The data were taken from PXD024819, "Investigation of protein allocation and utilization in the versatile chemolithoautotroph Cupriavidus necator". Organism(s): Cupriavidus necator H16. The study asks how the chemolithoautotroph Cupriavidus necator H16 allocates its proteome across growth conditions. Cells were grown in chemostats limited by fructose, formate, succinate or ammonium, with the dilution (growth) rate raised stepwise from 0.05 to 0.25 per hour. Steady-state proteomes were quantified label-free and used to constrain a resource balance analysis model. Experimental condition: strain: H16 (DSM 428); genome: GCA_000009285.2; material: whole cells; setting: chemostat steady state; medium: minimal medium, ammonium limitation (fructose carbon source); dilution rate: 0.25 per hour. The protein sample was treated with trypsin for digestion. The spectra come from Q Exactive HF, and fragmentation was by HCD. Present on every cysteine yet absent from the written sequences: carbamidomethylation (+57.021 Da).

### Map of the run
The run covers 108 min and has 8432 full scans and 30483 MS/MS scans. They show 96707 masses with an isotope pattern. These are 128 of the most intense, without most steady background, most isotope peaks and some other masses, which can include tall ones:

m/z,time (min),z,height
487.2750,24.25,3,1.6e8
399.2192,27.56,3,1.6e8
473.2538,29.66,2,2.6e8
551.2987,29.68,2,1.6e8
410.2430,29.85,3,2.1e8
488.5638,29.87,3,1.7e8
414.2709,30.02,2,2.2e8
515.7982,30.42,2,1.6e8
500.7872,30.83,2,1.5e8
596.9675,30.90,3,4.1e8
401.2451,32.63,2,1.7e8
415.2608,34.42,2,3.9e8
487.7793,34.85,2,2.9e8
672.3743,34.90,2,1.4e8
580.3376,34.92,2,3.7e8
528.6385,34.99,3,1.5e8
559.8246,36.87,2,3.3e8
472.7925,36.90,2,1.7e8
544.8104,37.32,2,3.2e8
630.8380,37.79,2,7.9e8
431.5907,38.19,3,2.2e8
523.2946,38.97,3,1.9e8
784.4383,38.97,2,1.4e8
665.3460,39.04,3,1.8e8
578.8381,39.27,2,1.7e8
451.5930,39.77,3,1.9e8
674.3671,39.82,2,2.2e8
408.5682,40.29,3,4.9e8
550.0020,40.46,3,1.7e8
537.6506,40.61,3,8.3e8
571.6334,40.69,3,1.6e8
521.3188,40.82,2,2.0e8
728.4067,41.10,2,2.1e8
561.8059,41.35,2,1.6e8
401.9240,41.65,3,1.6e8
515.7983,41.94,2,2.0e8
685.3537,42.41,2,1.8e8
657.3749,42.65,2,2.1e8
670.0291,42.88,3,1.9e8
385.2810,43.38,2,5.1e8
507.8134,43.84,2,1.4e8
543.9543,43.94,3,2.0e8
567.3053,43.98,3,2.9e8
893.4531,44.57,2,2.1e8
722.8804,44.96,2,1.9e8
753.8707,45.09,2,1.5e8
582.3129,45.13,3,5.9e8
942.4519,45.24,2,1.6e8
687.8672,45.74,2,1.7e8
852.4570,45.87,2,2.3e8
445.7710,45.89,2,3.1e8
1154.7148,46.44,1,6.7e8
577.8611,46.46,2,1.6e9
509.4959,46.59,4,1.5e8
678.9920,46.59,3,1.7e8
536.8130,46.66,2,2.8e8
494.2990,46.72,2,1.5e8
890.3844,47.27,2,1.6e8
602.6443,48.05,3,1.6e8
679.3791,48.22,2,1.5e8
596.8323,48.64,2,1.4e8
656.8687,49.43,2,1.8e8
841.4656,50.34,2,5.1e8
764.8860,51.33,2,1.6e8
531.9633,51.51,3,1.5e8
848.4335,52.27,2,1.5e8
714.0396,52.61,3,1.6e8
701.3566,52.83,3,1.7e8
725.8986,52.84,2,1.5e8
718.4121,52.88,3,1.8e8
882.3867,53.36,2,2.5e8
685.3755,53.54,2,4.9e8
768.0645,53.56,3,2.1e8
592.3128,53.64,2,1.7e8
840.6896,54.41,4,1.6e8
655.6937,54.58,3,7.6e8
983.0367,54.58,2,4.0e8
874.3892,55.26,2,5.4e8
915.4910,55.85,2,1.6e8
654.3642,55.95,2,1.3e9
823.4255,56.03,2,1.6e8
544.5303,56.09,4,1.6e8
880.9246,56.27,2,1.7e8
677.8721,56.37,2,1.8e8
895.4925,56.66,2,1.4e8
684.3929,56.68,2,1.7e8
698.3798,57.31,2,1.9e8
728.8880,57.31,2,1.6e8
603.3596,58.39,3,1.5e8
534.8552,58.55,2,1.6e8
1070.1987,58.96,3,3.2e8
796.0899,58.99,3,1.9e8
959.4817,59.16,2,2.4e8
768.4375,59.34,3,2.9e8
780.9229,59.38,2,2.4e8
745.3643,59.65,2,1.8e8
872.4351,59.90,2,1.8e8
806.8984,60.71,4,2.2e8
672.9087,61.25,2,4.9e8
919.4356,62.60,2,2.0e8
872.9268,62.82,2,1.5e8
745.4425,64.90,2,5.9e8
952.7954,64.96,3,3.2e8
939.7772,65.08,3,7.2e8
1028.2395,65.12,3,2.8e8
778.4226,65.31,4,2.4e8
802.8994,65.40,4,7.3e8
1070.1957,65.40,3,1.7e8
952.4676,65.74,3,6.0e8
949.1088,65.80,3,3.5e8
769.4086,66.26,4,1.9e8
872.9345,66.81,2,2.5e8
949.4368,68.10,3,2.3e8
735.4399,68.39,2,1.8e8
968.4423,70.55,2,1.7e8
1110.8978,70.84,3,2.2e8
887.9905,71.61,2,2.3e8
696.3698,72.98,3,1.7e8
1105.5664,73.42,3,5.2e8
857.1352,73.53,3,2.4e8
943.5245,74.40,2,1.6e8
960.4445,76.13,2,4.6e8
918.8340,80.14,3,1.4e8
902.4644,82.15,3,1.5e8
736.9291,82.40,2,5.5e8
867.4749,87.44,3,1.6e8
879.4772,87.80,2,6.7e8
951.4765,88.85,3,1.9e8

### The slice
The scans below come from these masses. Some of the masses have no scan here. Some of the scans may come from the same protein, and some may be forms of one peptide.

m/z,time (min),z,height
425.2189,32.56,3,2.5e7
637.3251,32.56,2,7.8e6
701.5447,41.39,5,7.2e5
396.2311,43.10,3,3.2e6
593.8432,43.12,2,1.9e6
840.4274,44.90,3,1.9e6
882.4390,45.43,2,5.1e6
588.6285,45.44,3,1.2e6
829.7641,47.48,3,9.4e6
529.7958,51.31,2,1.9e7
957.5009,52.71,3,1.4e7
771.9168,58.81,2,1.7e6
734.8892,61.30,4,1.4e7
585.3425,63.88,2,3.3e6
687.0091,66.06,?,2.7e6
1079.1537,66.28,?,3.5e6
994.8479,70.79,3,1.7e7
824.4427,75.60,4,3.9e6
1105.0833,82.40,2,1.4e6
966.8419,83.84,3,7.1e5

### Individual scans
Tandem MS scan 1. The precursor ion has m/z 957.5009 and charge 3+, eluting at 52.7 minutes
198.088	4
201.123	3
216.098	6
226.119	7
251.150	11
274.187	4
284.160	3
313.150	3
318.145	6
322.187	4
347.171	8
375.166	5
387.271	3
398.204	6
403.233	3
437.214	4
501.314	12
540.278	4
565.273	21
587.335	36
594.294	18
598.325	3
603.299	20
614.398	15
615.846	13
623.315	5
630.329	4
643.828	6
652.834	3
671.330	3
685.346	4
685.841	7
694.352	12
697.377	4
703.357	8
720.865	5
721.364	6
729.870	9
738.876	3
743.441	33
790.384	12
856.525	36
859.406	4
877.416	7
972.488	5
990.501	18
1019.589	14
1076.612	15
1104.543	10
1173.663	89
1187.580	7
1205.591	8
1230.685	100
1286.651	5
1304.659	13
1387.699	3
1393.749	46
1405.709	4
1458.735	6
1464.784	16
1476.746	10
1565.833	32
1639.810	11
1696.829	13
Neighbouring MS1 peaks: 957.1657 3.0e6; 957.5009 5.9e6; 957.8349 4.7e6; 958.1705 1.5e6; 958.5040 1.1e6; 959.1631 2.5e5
Top hit: LHADQPQSLNTVTAYGPGYIEINLVR selected as M+1
ID confidence: 0.99
Fragment annotation:
y2+: 274.187
y3+: 387.271
y4+: 501.314
y5+: 614.398
y6+: 743.441
y7+: 856.525
y8+: 1019.589
y9+: 1076.612
y10+: 1173.663
y10++: 587.335
y11+: 1230.685
y11++: 615.846
y12+: 1393.749
y12++: 697.377
y13+: 1464.784
y14+: 1565.833
b2+: 251.150
b3+: 322.187
b4+: 437.214
b5+: 565.273
b7+: 790.384
b8+: 877.416
b9+: 990.501
b10+: 1104.543
b11+: 1205.591
b11++: 603.299
b12+: 1304.659
b12++: 652.834
b13+: 1405.709
b13++: 703.357
b14+: 1476.746
b14++: 738.876
b15+: 1639.810
b16+: 1696.829
b8-H2O+: 859.406
b9-H2O+: 972.488
b11-H2O+: 1187.580
b11-H2O++: 594.294
b12-H2O+: 1286.651
b12-H2O++: 643.828
b13-H2O+: 1387.699
b13-H2O++: 694.352
b14-H2O+: 1458.735
b14-H2O++: 729.870
int(QS-H2O): 198.088
int(SL): 201.123
int(QS): 216.098
int(QP): 226.119
int(PQS): 313.150
int(YGP): 318.145
int(YGPG): 375.166
int(PQSLN): 540.278

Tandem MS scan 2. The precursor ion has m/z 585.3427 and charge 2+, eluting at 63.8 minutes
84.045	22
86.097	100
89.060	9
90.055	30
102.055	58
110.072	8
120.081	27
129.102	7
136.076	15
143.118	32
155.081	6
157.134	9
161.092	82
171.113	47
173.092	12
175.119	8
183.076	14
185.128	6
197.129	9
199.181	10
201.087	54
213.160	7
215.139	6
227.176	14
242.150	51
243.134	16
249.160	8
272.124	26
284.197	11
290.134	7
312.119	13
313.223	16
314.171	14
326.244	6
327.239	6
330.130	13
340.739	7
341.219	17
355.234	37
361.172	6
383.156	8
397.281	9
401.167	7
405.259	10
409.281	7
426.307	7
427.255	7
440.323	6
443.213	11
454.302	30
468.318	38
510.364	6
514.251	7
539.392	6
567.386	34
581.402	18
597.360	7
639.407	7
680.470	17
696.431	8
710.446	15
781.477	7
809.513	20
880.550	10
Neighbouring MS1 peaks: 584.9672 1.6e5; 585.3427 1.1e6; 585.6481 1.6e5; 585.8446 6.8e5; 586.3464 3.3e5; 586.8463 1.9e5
Top hit: VAAVLLLEAEAA
ID confidence: 0.99
Fragment annotation:
y1+: 90.055
y2+: 161.092
y3+: 290.134
y4+: 361.172
b2+: 171.113
b3+: 242.150
b4+: 341.219
b5+: 454.302
b6+: 567.386
b7+: 680.470
b8+: 809.513
b9+: 880.550
y3-H2O+: 272.124
a2+: 143.118
a4+: 313.223
a5+: 426.307
a6+: 539.392
int(EA-CO): 173.092
int(EA-H2O): 183.076
int(LL-CO): 199.181
int(EA): 201.087
int(VL): 213.160
int(LE-CO): 215.139
int(LL): 227.176
int(LE): 243.134
int(AVL): 284.197
int(EAE-H2O): 312.119
int(LEA): 314.171
int(VLL): 326.244
int(EAE): 330.130
int(AAVL): 355.234
int(AVLL): 397.281
int(EAEA): 401.167
int(LLEA): 427.255
int(LEAE): 443.213
immonium E-H2O: 84.045
immonium L/I: 86.097
immonium E: 102.055

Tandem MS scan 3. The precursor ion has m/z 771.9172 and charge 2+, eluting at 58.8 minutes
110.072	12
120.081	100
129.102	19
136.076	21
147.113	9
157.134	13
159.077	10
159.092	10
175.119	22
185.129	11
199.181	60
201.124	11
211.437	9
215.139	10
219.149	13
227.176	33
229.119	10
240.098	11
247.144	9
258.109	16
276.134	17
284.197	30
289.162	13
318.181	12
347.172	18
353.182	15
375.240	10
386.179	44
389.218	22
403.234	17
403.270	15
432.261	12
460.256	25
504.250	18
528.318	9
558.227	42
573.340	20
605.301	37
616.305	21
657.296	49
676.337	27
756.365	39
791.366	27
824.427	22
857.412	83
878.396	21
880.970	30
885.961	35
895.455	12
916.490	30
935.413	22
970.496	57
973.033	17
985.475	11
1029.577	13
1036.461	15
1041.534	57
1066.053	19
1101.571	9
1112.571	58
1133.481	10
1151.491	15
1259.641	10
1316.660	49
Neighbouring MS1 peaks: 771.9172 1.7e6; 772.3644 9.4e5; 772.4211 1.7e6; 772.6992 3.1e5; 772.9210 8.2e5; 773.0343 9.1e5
Top hit: no confident match

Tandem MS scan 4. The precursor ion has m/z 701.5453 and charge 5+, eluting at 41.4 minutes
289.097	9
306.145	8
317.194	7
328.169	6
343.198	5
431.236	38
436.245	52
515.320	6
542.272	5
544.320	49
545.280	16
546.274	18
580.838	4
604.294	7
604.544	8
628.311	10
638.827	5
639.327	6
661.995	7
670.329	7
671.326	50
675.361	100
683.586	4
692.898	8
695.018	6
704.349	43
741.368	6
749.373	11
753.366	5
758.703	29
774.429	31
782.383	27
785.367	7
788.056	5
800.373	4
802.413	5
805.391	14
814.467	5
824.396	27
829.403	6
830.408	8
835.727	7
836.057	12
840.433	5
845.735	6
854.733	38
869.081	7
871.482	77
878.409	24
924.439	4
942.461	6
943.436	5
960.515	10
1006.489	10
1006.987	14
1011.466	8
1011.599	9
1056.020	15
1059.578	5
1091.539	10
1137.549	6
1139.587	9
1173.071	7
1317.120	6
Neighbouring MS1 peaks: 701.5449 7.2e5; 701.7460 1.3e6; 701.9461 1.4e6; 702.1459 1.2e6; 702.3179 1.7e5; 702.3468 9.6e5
Top hit: TGFVHQAVIADHPDLSGHEVYACGAPVMINAAR
ID confidence: 0.99
Fragment annotation:
y3+: 317.194
y4+: 431.236
y5+: 544.320
y6+: 675.361
y7+: 774.429
y8+: 871.482
y8++: 436.245
b3+: 306.145
b5+: 542.272
b6+: 670.329
b7+: 741.368
b8+: 840.433
b11+: 1139.587
b12++: 638.827
b18+++: 628.311
b19++: 1006.489
b19+++: 671.326
b20++: 1056.020
b20+++: 704.349
b21++: 1137.549
b21+++: 758.703
b22++: 1173.071
b22+++: 782.383
b23+++: 835.727
b24+++: 854.733
b25++: 1317.120
b25+++: 878.409
y18-NH3++: 943.436
int(ACG): 289.097
int(PVM): 328.169
b12++ isotope: 639.327
b23+++ isotope: 836.057
b19++ isotope: 1006.987

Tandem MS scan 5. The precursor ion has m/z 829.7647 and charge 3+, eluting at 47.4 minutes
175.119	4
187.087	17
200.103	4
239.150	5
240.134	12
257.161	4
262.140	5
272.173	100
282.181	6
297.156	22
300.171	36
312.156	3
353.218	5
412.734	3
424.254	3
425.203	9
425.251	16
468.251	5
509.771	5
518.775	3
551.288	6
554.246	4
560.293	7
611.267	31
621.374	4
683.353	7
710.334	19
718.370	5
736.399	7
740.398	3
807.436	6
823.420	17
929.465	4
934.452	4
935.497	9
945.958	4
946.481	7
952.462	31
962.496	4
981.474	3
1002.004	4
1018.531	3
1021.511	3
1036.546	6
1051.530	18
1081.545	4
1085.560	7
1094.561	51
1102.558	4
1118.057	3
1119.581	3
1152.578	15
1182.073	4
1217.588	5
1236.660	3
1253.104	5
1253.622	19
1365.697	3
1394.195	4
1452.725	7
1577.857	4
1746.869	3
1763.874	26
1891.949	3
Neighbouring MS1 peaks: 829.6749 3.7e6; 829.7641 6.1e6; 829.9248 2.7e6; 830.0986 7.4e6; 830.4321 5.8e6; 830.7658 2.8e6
Top hit: LWPAQKPVDAQTTVELVGEYDK
ID confidence: 0.99
Fragment annotation:
y2+: 262.140
y3+: 425.203
y4+: 554.246
y5+: 611.267
y6+: 710.334
y7+: 823.420
y8+: 952.462
y9+: 1051.530
y10+: 1152.578
y11+: 1253.622
y13+: 1452.725
y16+: 1763.874
y17+: 1891.949
y17++: 946.481
y20++: 1094.561
b2+: 300.171
y8-H2O+: 934.452
y18-NH3++: 1002.004
y20-H2O++: 1085.560
b9-NH3+: 1018.531
b9-NH3++: 509.771
a2+: 272.173
int(AQ): 200.103
int(QK): 257.161
int(PAQ): 297.156
int(PVD): 312.156
int(PAQK): 425.251
int(PAQKPV): 621.374

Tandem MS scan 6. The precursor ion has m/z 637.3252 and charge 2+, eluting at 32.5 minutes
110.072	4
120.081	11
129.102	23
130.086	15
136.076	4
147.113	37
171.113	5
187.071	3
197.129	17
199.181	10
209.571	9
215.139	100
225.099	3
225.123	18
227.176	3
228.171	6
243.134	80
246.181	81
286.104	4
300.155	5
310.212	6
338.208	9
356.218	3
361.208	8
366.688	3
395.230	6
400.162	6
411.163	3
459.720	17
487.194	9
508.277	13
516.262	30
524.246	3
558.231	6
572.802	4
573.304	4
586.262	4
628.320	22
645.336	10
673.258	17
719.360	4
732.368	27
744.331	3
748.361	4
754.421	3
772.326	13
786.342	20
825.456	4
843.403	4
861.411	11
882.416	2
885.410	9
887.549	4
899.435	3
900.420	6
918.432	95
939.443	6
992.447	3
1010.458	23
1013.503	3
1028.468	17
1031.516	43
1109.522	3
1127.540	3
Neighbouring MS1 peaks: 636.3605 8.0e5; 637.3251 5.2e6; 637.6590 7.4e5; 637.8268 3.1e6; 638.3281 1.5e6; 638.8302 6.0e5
Top hit: ELIGESHFDVK
ID confidence: 0.99
Fragment annotation:
y1+: 147.113
y2+: 246.181
y3+: 361.208
y4+: 508.277
y5+: 645.336
y6+: 732.368
y6++: 366.688
y7+: 861.411
y8+: 918.432
y8++: 459.720
y9+: 1031.516
y9++: 516.262
y10++: 572.802
b2+: 243.134
b3+: 356.218
b9+: 1028.468
b10+: 1127.540
y1-H2O+: 129.102
y1-NH3+: 130.086
y2-H2O+: 228.171
y7-H2O+: 843.403
y8-H2O+: 900.420
y9-H2O+: 1013.503
b2-H2O+: 225.123
b3-H2O+: 338.208
b4-H2O+: 395.230
b7-H2O+: 748.361
b9-H2O+: 1010.458
b10-H2O+: 1109.522
a2+: 215.139
parent-H2O++: 628.320
int(IG): 171.113
int(GE): 187.071
int(LI-CO): 199.181
int(SH): 225.099
int(LI): 227.176
int(IGE): 300.155
int(HFD): 400.162
int(GESH): 411.163
int(SHFD): 487.194
immonium H: 110.072
immonium F: 120.081
y10++ isotope: 573.304

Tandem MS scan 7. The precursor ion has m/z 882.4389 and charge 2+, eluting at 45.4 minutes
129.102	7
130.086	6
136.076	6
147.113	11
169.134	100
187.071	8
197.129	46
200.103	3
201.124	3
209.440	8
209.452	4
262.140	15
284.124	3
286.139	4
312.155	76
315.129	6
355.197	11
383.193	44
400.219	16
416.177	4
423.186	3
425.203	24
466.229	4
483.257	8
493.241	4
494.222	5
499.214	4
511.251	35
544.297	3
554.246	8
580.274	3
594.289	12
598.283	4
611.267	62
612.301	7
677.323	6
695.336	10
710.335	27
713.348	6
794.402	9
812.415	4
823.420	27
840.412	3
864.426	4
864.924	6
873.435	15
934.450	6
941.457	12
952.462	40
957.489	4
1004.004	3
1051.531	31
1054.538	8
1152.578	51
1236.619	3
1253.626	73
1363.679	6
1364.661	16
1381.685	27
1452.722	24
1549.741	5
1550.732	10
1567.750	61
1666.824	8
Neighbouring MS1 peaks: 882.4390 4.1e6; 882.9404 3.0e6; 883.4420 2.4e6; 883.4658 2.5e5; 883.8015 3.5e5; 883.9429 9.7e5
Compared with scan 5, this peptide measures about 723.41 Da lighter. Recurring here: scan 5's y5+, y6+, y7+, y8+, y9+, y10+, y11+ and y13+.
Top hit: PVDAQTTVELVGEYDK
ID confidence: 0.99
Fragment annotation:
y1+: 147.113
y2+: 262.140
y3+: 425.203
y4+: 554.246
y5+: 611.267
y6+: 710.335
y7+: 823.420
y8+: 952.462
y9+: 1051.531
y10+: 1152.578
y11+: 1253.626
y12+: 1381.685
y13+: 1452.722
y14+: 1567.750
y15+: 1666.824
b2+: 197.129
b3+: 312.155
b4+: 383.193
b5+: 511.251
b6+: 612.301
b7+: 713.348
b8+: 812.415
b9+: 941.457
b10+: 1054.538
y1-H2O+: 129.102
y1-NH3+: 130.086
y8-H2O+: 934.450
y12-H2O+: 1363.679
y12-NH3+: 1364.661
y14-H2O+: 1549.741
y14-NH3+: 1550.732
b5-H2O+: 493.241
b5-NH3+: 494.222
b6-H2O+: 594.289
b7-H2O+: 695.336
b8-H2O+: 794.402
a2+: 169.134
a4+: 355.197
a5+: 483.257
parent-H2O++: 873.435
int(DA): 187.071
int(AQ): 200.103
int(TV): 201.124
int(VDA): 286.139
int(DAQ): 315.129
int(DAQT): 416.177
immonium Y: 136.076

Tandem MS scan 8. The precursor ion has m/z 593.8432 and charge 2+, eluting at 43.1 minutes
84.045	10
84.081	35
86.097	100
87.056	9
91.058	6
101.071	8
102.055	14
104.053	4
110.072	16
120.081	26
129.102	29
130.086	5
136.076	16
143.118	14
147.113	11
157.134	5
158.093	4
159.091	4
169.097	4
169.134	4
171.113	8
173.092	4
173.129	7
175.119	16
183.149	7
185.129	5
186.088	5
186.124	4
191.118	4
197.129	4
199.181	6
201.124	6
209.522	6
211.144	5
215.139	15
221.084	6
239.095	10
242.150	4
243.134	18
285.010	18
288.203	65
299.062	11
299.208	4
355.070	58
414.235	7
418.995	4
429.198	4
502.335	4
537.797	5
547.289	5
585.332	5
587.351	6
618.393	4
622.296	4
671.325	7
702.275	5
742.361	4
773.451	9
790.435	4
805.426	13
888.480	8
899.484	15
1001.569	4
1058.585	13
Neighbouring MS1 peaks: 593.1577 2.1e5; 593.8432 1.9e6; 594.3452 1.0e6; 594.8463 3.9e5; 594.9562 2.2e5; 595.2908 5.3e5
Top hit: KGIDSVLADLR
ID confidence: 0.99
Fragment annotation:
y1+: 175.119
y2+: 288.203
y5+: 587.351
y7+: 773.451
y8+: 888.480
y9+: 1001.569
y10+: 1058.585
b2+: 186.124
b3+: 299.208
b4+: 414.235
b9+: 899.484
y1-NH3+: 158.093
b2-NH3+: 169.097
parent-NH3++: 585.332
immonium K-NH3: 84.081
immonium L/I: 86.097

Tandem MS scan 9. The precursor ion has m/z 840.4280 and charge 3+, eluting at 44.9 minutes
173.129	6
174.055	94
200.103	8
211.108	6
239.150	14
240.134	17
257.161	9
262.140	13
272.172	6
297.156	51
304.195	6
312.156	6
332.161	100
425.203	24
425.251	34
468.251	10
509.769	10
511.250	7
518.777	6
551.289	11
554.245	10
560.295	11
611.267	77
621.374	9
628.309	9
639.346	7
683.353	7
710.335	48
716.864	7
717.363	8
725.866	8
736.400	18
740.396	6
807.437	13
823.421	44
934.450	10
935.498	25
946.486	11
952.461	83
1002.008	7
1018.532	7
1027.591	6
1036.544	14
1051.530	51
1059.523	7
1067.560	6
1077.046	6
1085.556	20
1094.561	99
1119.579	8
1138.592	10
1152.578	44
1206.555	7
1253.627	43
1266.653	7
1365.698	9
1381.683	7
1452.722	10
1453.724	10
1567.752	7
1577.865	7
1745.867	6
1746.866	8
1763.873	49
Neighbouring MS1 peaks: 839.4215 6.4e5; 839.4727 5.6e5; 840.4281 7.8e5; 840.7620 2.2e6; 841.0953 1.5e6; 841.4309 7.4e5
Relative to scan 5, this peptide measures about 31.99 Da heavier. The peaks in common include scan 5's y8+, y9+, y10+, y11+, y13+, y16+, y17++ and y20++. Shifted by that mass: scan 5's b2+ to 332.161.
Top hit: LW(diox)PAQKPVDAQTTVELVGEYDK
ID confidence: 0.90
Fragment annotation:
y2+: 262.140
y3+: 425.203
y4+: 554.245
y5+: 611.267
y6+: 710.335
y7+: 823.421
y8+: 952.461
y9+: 1051.530
y10+: 1152.578
y11+: 1253.627
y12+: 1381.683
y13+: 1452.722
y14+: 1567.752
y16+: 1763.873
y17++: 946.486
y20++: 1094.561
b2+: 332.161
b5+: 628.309
b9+: 1067.560
b10+: 1138.592
b11+: 1266.653
y8-H2O+: 934.450
y16-H2O+: 1745.867
y18-NH3++: 1002.008
y20-H2O++: 1085.556
b8-NH3+: 935.498
b8-NH3++: 468.251
b13-H2O++: 725.866
int(AQ): 200.103
int(QK): 257.161
int(PAQ): 297.156
int(PVD): 312.156
int(PAQK): 425.251
int(PVDAQ): 511.250
int(PAQKPV): 621.374
y13+ isotope: 1453.724
y16-H2O+ isotope: 1746.866

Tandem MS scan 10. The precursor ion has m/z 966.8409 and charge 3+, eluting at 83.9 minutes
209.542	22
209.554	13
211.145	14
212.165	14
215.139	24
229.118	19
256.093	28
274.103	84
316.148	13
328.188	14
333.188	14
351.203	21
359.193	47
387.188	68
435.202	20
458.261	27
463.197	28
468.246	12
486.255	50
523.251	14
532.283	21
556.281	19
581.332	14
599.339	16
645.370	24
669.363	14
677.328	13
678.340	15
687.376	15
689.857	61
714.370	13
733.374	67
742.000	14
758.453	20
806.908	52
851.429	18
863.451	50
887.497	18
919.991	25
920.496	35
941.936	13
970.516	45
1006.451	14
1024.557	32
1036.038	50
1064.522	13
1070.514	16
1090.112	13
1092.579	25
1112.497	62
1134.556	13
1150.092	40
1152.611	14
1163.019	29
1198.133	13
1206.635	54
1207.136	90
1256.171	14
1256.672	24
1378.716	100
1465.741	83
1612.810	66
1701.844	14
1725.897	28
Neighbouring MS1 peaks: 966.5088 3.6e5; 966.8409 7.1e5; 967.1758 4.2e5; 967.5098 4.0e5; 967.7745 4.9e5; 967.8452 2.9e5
Top hit: ASDLVLDLMTLLFSPEQHEILAQGTR selected as M+1
ID confidence: 0.99
Fragment annotation:
y3+: 333.188
y5+: 532.283
y6+: 645.370
y7+: 758.453
y8+: 887.497
y9+: 1024.557
y10+: 1152.611
y12+: 1378.716
y12++: 689.857
y13+: 1465.741
y13++: 733.374
y14+: 1612.810
y14++: 806.908
y15+: 1725.897
y15++: 863.451
y16++: 919.991
y17++: 970.516
y18++: 1036.038
y19++: 1092.579
y20++: 1150.092
y21++: 1206.635
y22++: 1256.171
b3+: 274.103
b4+: 387.188
b5+: 486.255
b6+: 599.339
b7+: 714.370
y21-NH3++: 1198.133
b3-H2O+: 256.093
b5-H2O+: 468.246
b6-H2O+: 581.332
a4+: 359.193
a5+: 458.261
int(TL): 215.139
int(DL): 229.118
int(SDL): 316.148
int(DLV): 328.188
y16++ isotope: 920.496
y21++ isotope: 1207.136
y22++ isotope: 1256.672

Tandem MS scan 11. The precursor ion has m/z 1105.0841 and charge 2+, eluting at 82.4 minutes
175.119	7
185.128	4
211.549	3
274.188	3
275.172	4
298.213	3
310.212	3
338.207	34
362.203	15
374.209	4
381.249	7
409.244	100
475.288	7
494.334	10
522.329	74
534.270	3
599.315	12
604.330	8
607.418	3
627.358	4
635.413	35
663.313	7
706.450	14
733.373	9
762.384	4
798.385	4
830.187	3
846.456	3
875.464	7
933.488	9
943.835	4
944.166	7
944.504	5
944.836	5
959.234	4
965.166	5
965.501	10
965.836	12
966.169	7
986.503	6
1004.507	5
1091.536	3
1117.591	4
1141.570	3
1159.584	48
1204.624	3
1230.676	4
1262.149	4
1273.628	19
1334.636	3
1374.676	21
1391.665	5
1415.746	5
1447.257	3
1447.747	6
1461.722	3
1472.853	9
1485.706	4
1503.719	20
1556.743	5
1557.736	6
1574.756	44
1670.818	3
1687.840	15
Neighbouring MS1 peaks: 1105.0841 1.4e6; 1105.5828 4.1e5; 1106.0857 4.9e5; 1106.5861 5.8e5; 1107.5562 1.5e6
Top hit: (pyro)-QLLALIAETNPESLEELSQK
ID confidence: 0.99
Fragment annotation:
y2+: 275.172
y3+: 362.203
y4+: 475.288
y5+: 604.330
y6+: 733.373
y7+: 846.456
y8+: 933.488
y10+: 1159.584
y11+: 1273.628
y12+: 1374.676
y13+: 1503.719
y14+: 1574.756
y15+: 1687.840
b3+: 338.207
b4+: 409.244
b5+: 522.329
b6+: 635.413
b7+: 706.450
y10-H2O+: 1141.570
y13-H2O+: 1485.706
y14-H2O+: 1556.743
y14-NH3+: 1557.736
y15-NH3+: 1670.818
a3+: 310.212
a4+: 381.249
a5+: 494.334
a6+: 607.418
int(LA): 185.128
int(LLA): 298.213

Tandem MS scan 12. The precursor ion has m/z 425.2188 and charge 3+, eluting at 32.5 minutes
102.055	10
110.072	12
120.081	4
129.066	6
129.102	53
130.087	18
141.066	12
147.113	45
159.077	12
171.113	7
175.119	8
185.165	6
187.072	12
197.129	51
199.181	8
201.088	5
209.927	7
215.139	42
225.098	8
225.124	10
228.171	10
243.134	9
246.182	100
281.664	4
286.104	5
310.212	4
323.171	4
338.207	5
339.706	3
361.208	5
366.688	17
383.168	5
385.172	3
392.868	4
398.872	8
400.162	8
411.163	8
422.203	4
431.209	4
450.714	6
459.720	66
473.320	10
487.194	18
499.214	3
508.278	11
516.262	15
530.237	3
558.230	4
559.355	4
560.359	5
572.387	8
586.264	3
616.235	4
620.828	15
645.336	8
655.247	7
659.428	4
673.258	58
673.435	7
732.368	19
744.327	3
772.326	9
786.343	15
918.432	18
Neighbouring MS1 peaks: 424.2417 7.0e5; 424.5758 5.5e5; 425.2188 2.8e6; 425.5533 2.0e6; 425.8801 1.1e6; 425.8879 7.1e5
Same neutral mass as scan 6, in a different charge state and at about the same time. The peaks in common include that scan's y3+, y4+, y5+, y6+, y6++, y8+, y8++ and y9++.
Top hit: ELIGESHFDVK
ID confidence: 0.99
Fragment annotation:
y1+: 147.113
y2+: 246.182
y3+: 361.208
y4+: 508.278
y5+: 645.336
y5++: 323.171
y6+: 732.368
y6++: 366.688
y7++: 431.209
y8+: 918.432
y8++: 459.720
y9++: 516.262
b2+: 243.134
y1-H2O+: 129.102
y1-NH3+: 130.087
y2-H2O+: 228.171
y7-H2O++: 422.203
y8-H2O++: 450.714
b2-H2O+: 225.124
b3-H2O+: 338.207
a1+: 102.055
a2+: 215.139
int(GE-CO): 159.077
int(IG): 171.113
int(GE): 187.072
int(SH): 225.098
int(HFD): 400.162
int(GESH): 411.163
int(SHFD): 487.194
immonium H: 110.072
immonium F: 120.081

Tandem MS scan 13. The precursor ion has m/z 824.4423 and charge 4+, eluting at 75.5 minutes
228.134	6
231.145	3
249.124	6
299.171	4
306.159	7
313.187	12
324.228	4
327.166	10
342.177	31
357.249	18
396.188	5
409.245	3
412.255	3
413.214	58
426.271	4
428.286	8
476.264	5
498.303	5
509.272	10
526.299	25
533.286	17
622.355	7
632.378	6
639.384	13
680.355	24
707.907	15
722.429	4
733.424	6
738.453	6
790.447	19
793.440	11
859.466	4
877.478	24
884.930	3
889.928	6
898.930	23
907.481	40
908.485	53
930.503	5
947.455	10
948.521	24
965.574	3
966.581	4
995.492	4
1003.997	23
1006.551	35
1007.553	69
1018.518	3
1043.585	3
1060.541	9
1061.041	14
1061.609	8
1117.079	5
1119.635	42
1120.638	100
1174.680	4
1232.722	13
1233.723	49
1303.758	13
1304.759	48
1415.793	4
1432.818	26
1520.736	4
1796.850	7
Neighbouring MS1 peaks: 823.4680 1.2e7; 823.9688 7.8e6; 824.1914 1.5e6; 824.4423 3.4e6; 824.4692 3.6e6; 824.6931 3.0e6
Top hit: FEGPLGSFFLREESEAPIILLASGTGFAPIK selected as M+1
ID confidence: 0.90
Fragment annotation:
y3+: 357.249
y4+: 428.286
y6+: 632.378
y7+: 733.424
y8+: 790.447
y9+: 877.478
y10+: 948.521
y11+: 1061.609
y12+: 1174.680
y29+++: 1006.551
b16+: 1796.850
b16++: 898.930
b17++: 947.455
b18++: 1003.997
b19++: 1060.541
b20++: 1117.079
y9-H2O+: 859.466
y10-H2O+: 930.503
y11-H2O+: 1043.585
b16-H2O++: 889.928
b18-NH3++: 995.492
a2+: 249.124
int(PII): 324.228
b19++ isotope: 1061.041

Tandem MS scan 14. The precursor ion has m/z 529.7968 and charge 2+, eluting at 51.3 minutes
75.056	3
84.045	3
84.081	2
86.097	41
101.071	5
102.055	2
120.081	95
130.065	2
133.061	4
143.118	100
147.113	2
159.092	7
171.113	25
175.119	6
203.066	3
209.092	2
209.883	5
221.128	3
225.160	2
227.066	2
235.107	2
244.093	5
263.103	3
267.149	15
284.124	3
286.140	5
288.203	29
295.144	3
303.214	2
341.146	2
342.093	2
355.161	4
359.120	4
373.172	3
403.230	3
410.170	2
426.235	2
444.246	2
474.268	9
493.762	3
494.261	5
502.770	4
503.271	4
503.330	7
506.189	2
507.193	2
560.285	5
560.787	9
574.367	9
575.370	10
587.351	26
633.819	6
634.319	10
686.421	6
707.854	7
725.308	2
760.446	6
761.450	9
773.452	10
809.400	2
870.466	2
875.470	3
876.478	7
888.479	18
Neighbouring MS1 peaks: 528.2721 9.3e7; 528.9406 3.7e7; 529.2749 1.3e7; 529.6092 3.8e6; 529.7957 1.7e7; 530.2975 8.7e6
Against scan 8, the neutral mass is about 128.09 Da lighter. Shared peaks include that scan's y1+, y2+, y5+, y7+ and y8+. Moved by the same mass: scan 8's b3+ to 171.113 (b2+ here), b4+ to 286.140 (b3+ here).
Top hit: GIDSVLADLR
ID confidence: 0.99
Fragment annotation:
y1+: 175.119
y2+: 288.203
y3+: 403.230
y4+: 474.268
y5+: 587.351
y6+: 686.421
y7+: 773.452
y8+: 888.479
b2+: 171.113
b3+: 286.140
b4+: 373.172
y8-H2O+: 870.466
b4-H2O+: 355.161
a2+: 143.118
int(DS): 203.066
immonium L/I: 86.097
Further peaks fit a co-eluting peptide: GLFFDQDWASLRK, charge 3, m/z 528.27; its peaks: y1+ 147.113, y2+ 303.214, y4+ 503.330, y5+ 574.367, y6+ 760.446, y7+ 875.470

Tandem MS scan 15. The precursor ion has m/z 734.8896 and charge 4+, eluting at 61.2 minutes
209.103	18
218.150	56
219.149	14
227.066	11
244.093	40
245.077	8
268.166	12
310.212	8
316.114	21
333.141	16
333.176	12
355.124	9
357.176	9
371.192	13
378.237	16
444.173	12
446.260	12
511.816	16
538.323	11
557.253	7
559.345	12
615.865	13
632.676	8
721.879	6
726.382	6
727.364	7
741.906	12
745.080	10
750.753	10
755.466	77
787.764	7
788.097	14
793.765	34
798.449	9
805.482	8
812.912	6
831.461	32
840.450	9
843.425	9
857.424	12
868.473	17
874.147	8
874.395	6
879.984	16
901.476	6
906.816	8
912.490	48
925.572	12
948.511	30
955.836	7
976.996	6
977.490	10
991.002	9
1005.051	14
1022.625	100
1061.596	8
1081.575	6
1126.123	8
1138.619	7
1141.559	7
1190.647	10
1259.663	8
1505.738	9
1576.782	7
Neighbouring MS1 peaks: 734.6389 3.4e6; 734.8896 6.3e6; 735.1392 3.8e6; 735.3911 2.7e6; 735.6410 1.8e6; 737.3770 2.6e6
Top hit: none found

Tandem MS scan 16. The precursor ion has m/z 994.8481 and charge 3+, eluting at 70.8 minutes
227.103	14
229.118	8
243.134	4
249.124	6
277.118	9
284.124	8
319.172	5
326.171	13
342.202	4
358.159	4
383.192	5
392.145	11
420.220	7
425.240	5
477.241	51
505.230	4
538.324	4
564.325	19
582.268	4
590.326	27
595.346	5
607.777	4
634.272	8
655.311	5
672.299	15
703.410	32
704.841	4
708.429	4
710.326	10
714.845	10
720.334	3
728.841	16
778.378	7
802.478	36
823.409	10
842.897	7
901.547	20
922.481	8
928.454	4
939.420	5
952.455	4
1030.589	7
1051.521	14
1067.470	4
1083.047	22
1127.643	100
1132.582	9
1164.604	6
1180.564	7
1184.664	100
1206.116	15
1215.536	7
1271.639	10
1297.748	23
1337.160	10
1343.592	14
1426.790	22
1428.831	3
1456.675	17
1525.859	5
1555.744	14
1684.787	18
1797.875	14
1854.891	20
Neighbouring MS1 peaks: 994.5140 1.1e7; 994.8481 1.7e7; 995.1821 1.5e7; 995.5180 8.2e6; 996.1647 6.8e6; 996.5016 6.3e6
Top hit: FEDLEPAHFEQLVELGPEVVLLGTGSR selected as M+1
ID confidence: 0.99
Fragment annotation:
y3+: 319.172
y4+: 420.220
y5+: 477.241
y6+: 590.326
y7+: 703.410
y8+: 802.478
y9+: 901.547
y10+: 1030.589
y11+: 1127.643
y11++: 564.325
y12+: 1184.664
y13+: 1297.748
y14+: 1426.790
y15+: 1525.859
b2+: 277.118
b3+: 392.145
b4+: 505.230
b5+: 634.272
b8+: 939.420
b10+: 1215.536
b11+: 1343.592
b11++: 672.299
b12+: 1456.675
b12++: 728.841
b13+: 1555.744
b13++: 778.378
b14+: 1684.787
b14++: 842.897
b15+: 1797.875
b16+: 1854.891
b12-NH3++: 720.334
a2+: 249.124
int(EP): 227.103
int(DL): 229.118
int(LE): 243.134
int(GPE): 284.124
int(PEV): 326.171
int(LVE): 342.202
int(EDL): 358.159
int(GPEV): 383.192
int(PEVV): 425.240
int(PEVVL): 538.324
int(PAHFE): 582.268
int(PAHFEQ): 710.326

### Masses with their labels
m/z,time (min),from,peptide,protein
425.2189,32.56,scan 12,ELIGESHFDVK,NirD/YgiW/YdeI family stress tolerance protein (Q0K4S9)
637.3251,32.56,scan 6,ELIGESHFDVK,NirD/YgiW/YdeI family stress tolerance protein (Q0K4S9)
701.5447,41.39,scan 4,TGFVHQAVIADHPDLSGHEVYACGAPVMINAAR,2-Polyprenylphenol hydroxylase (Q0K7C2)
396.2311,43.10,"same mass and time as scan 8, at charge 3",KGIDSVLADLR,rpmB
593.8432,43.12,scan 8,KGIDSVLADLR,rpmB
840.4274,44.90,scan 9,LW(diox)PAQKPVDAQTTVELVGEYDK,NirD/YgiW/YdeI family stress tolerance protein (Q0K4S9)
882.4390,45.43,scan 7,PVDAQTTVELVGEYDK,NirD/YgiW/YdeI family stress tolerance protein (Q0K4S9)
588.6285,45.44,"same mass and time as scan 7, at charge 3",PVDAQTTVELVGEYDK,NirD/YgiW/YdeI family stress tolerance protein (Q0K4S9)
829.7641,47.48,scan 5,LWPAQKPVDAQTTVELVGEYDK,NirD/YgiW/YdeI family stress tolerance protein (Q0K4S9)
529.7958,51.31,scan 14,GIDSVLADLR,rpmB
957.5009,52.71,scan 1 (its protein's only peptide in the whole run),LHADQPQSLNTVTAYGPGYIEINLVR selected as M+1,Uncharacterized conserved protein (Q0K9F6) (rests on one peptide)
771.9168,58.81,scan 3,unknown,-
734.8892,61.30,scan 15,unknown,-
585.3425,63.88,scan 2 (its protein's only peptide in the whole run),VAAVLLLEAEAA,Uncharacterized conserved protein (Q0K9F6) (rests on one peptide)
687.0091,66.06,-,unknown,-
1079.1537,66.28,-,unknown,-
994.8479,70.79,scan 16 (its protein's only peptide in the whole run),FEDLEPAHFEQLVELGPEVVLLGTGSR selected as M+1,Uncharacterized conserved protein (Q0K9F6) (rests on one peptide)
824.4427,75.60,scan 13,FEGPLGSFFLREESEAPIILLASGTGFAPIK selected as M+1,2-Polyprenylphenol hydroxylase (Q0K7C2)
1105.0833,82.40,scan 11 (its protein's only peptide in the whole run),(pyro)-QLLALIAETNPESLEELSQK,Putative transcriptional regulator (Q0K132) (rests on one peptide)
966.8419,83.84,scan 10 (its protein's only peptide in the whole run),ASDLVLDLMTLLFSPEQHEILAQGTR selected as M+1,"2,5-dihydroxypyridine 5,6-dioxygenase (Q0KD50) (rests on one peptide)"

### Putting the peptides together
- Scans 1, 2 and 16: 3 peptides of Uncharacterized conserved protein (H16_A2268, Q0K9F6). These scans cover residues 3-28, 49-75 and 116-127 of its 127 residues.
- Scans 4 and 13: 2 peptides of 2-Polyprenylphenol hydroxylase (H16_A3024, Q0K7C2). These scans cover residues 196-226 and 288-320 of its 352 residues.
- Scans 5, 6, 7, 9 and 12: 3 peptides of NirD/YgiW/YdeI family stress tolerance protein (H16_B0194, Q0K4S9). These scans cover residues 81-113 of its 118 residues.
- Scans 8 and 14: 2 peptides of Large ribosomal subunit protein bL28 (rpmB, Q0K7B2). These scans cover residues 62-72 of its 77 residues.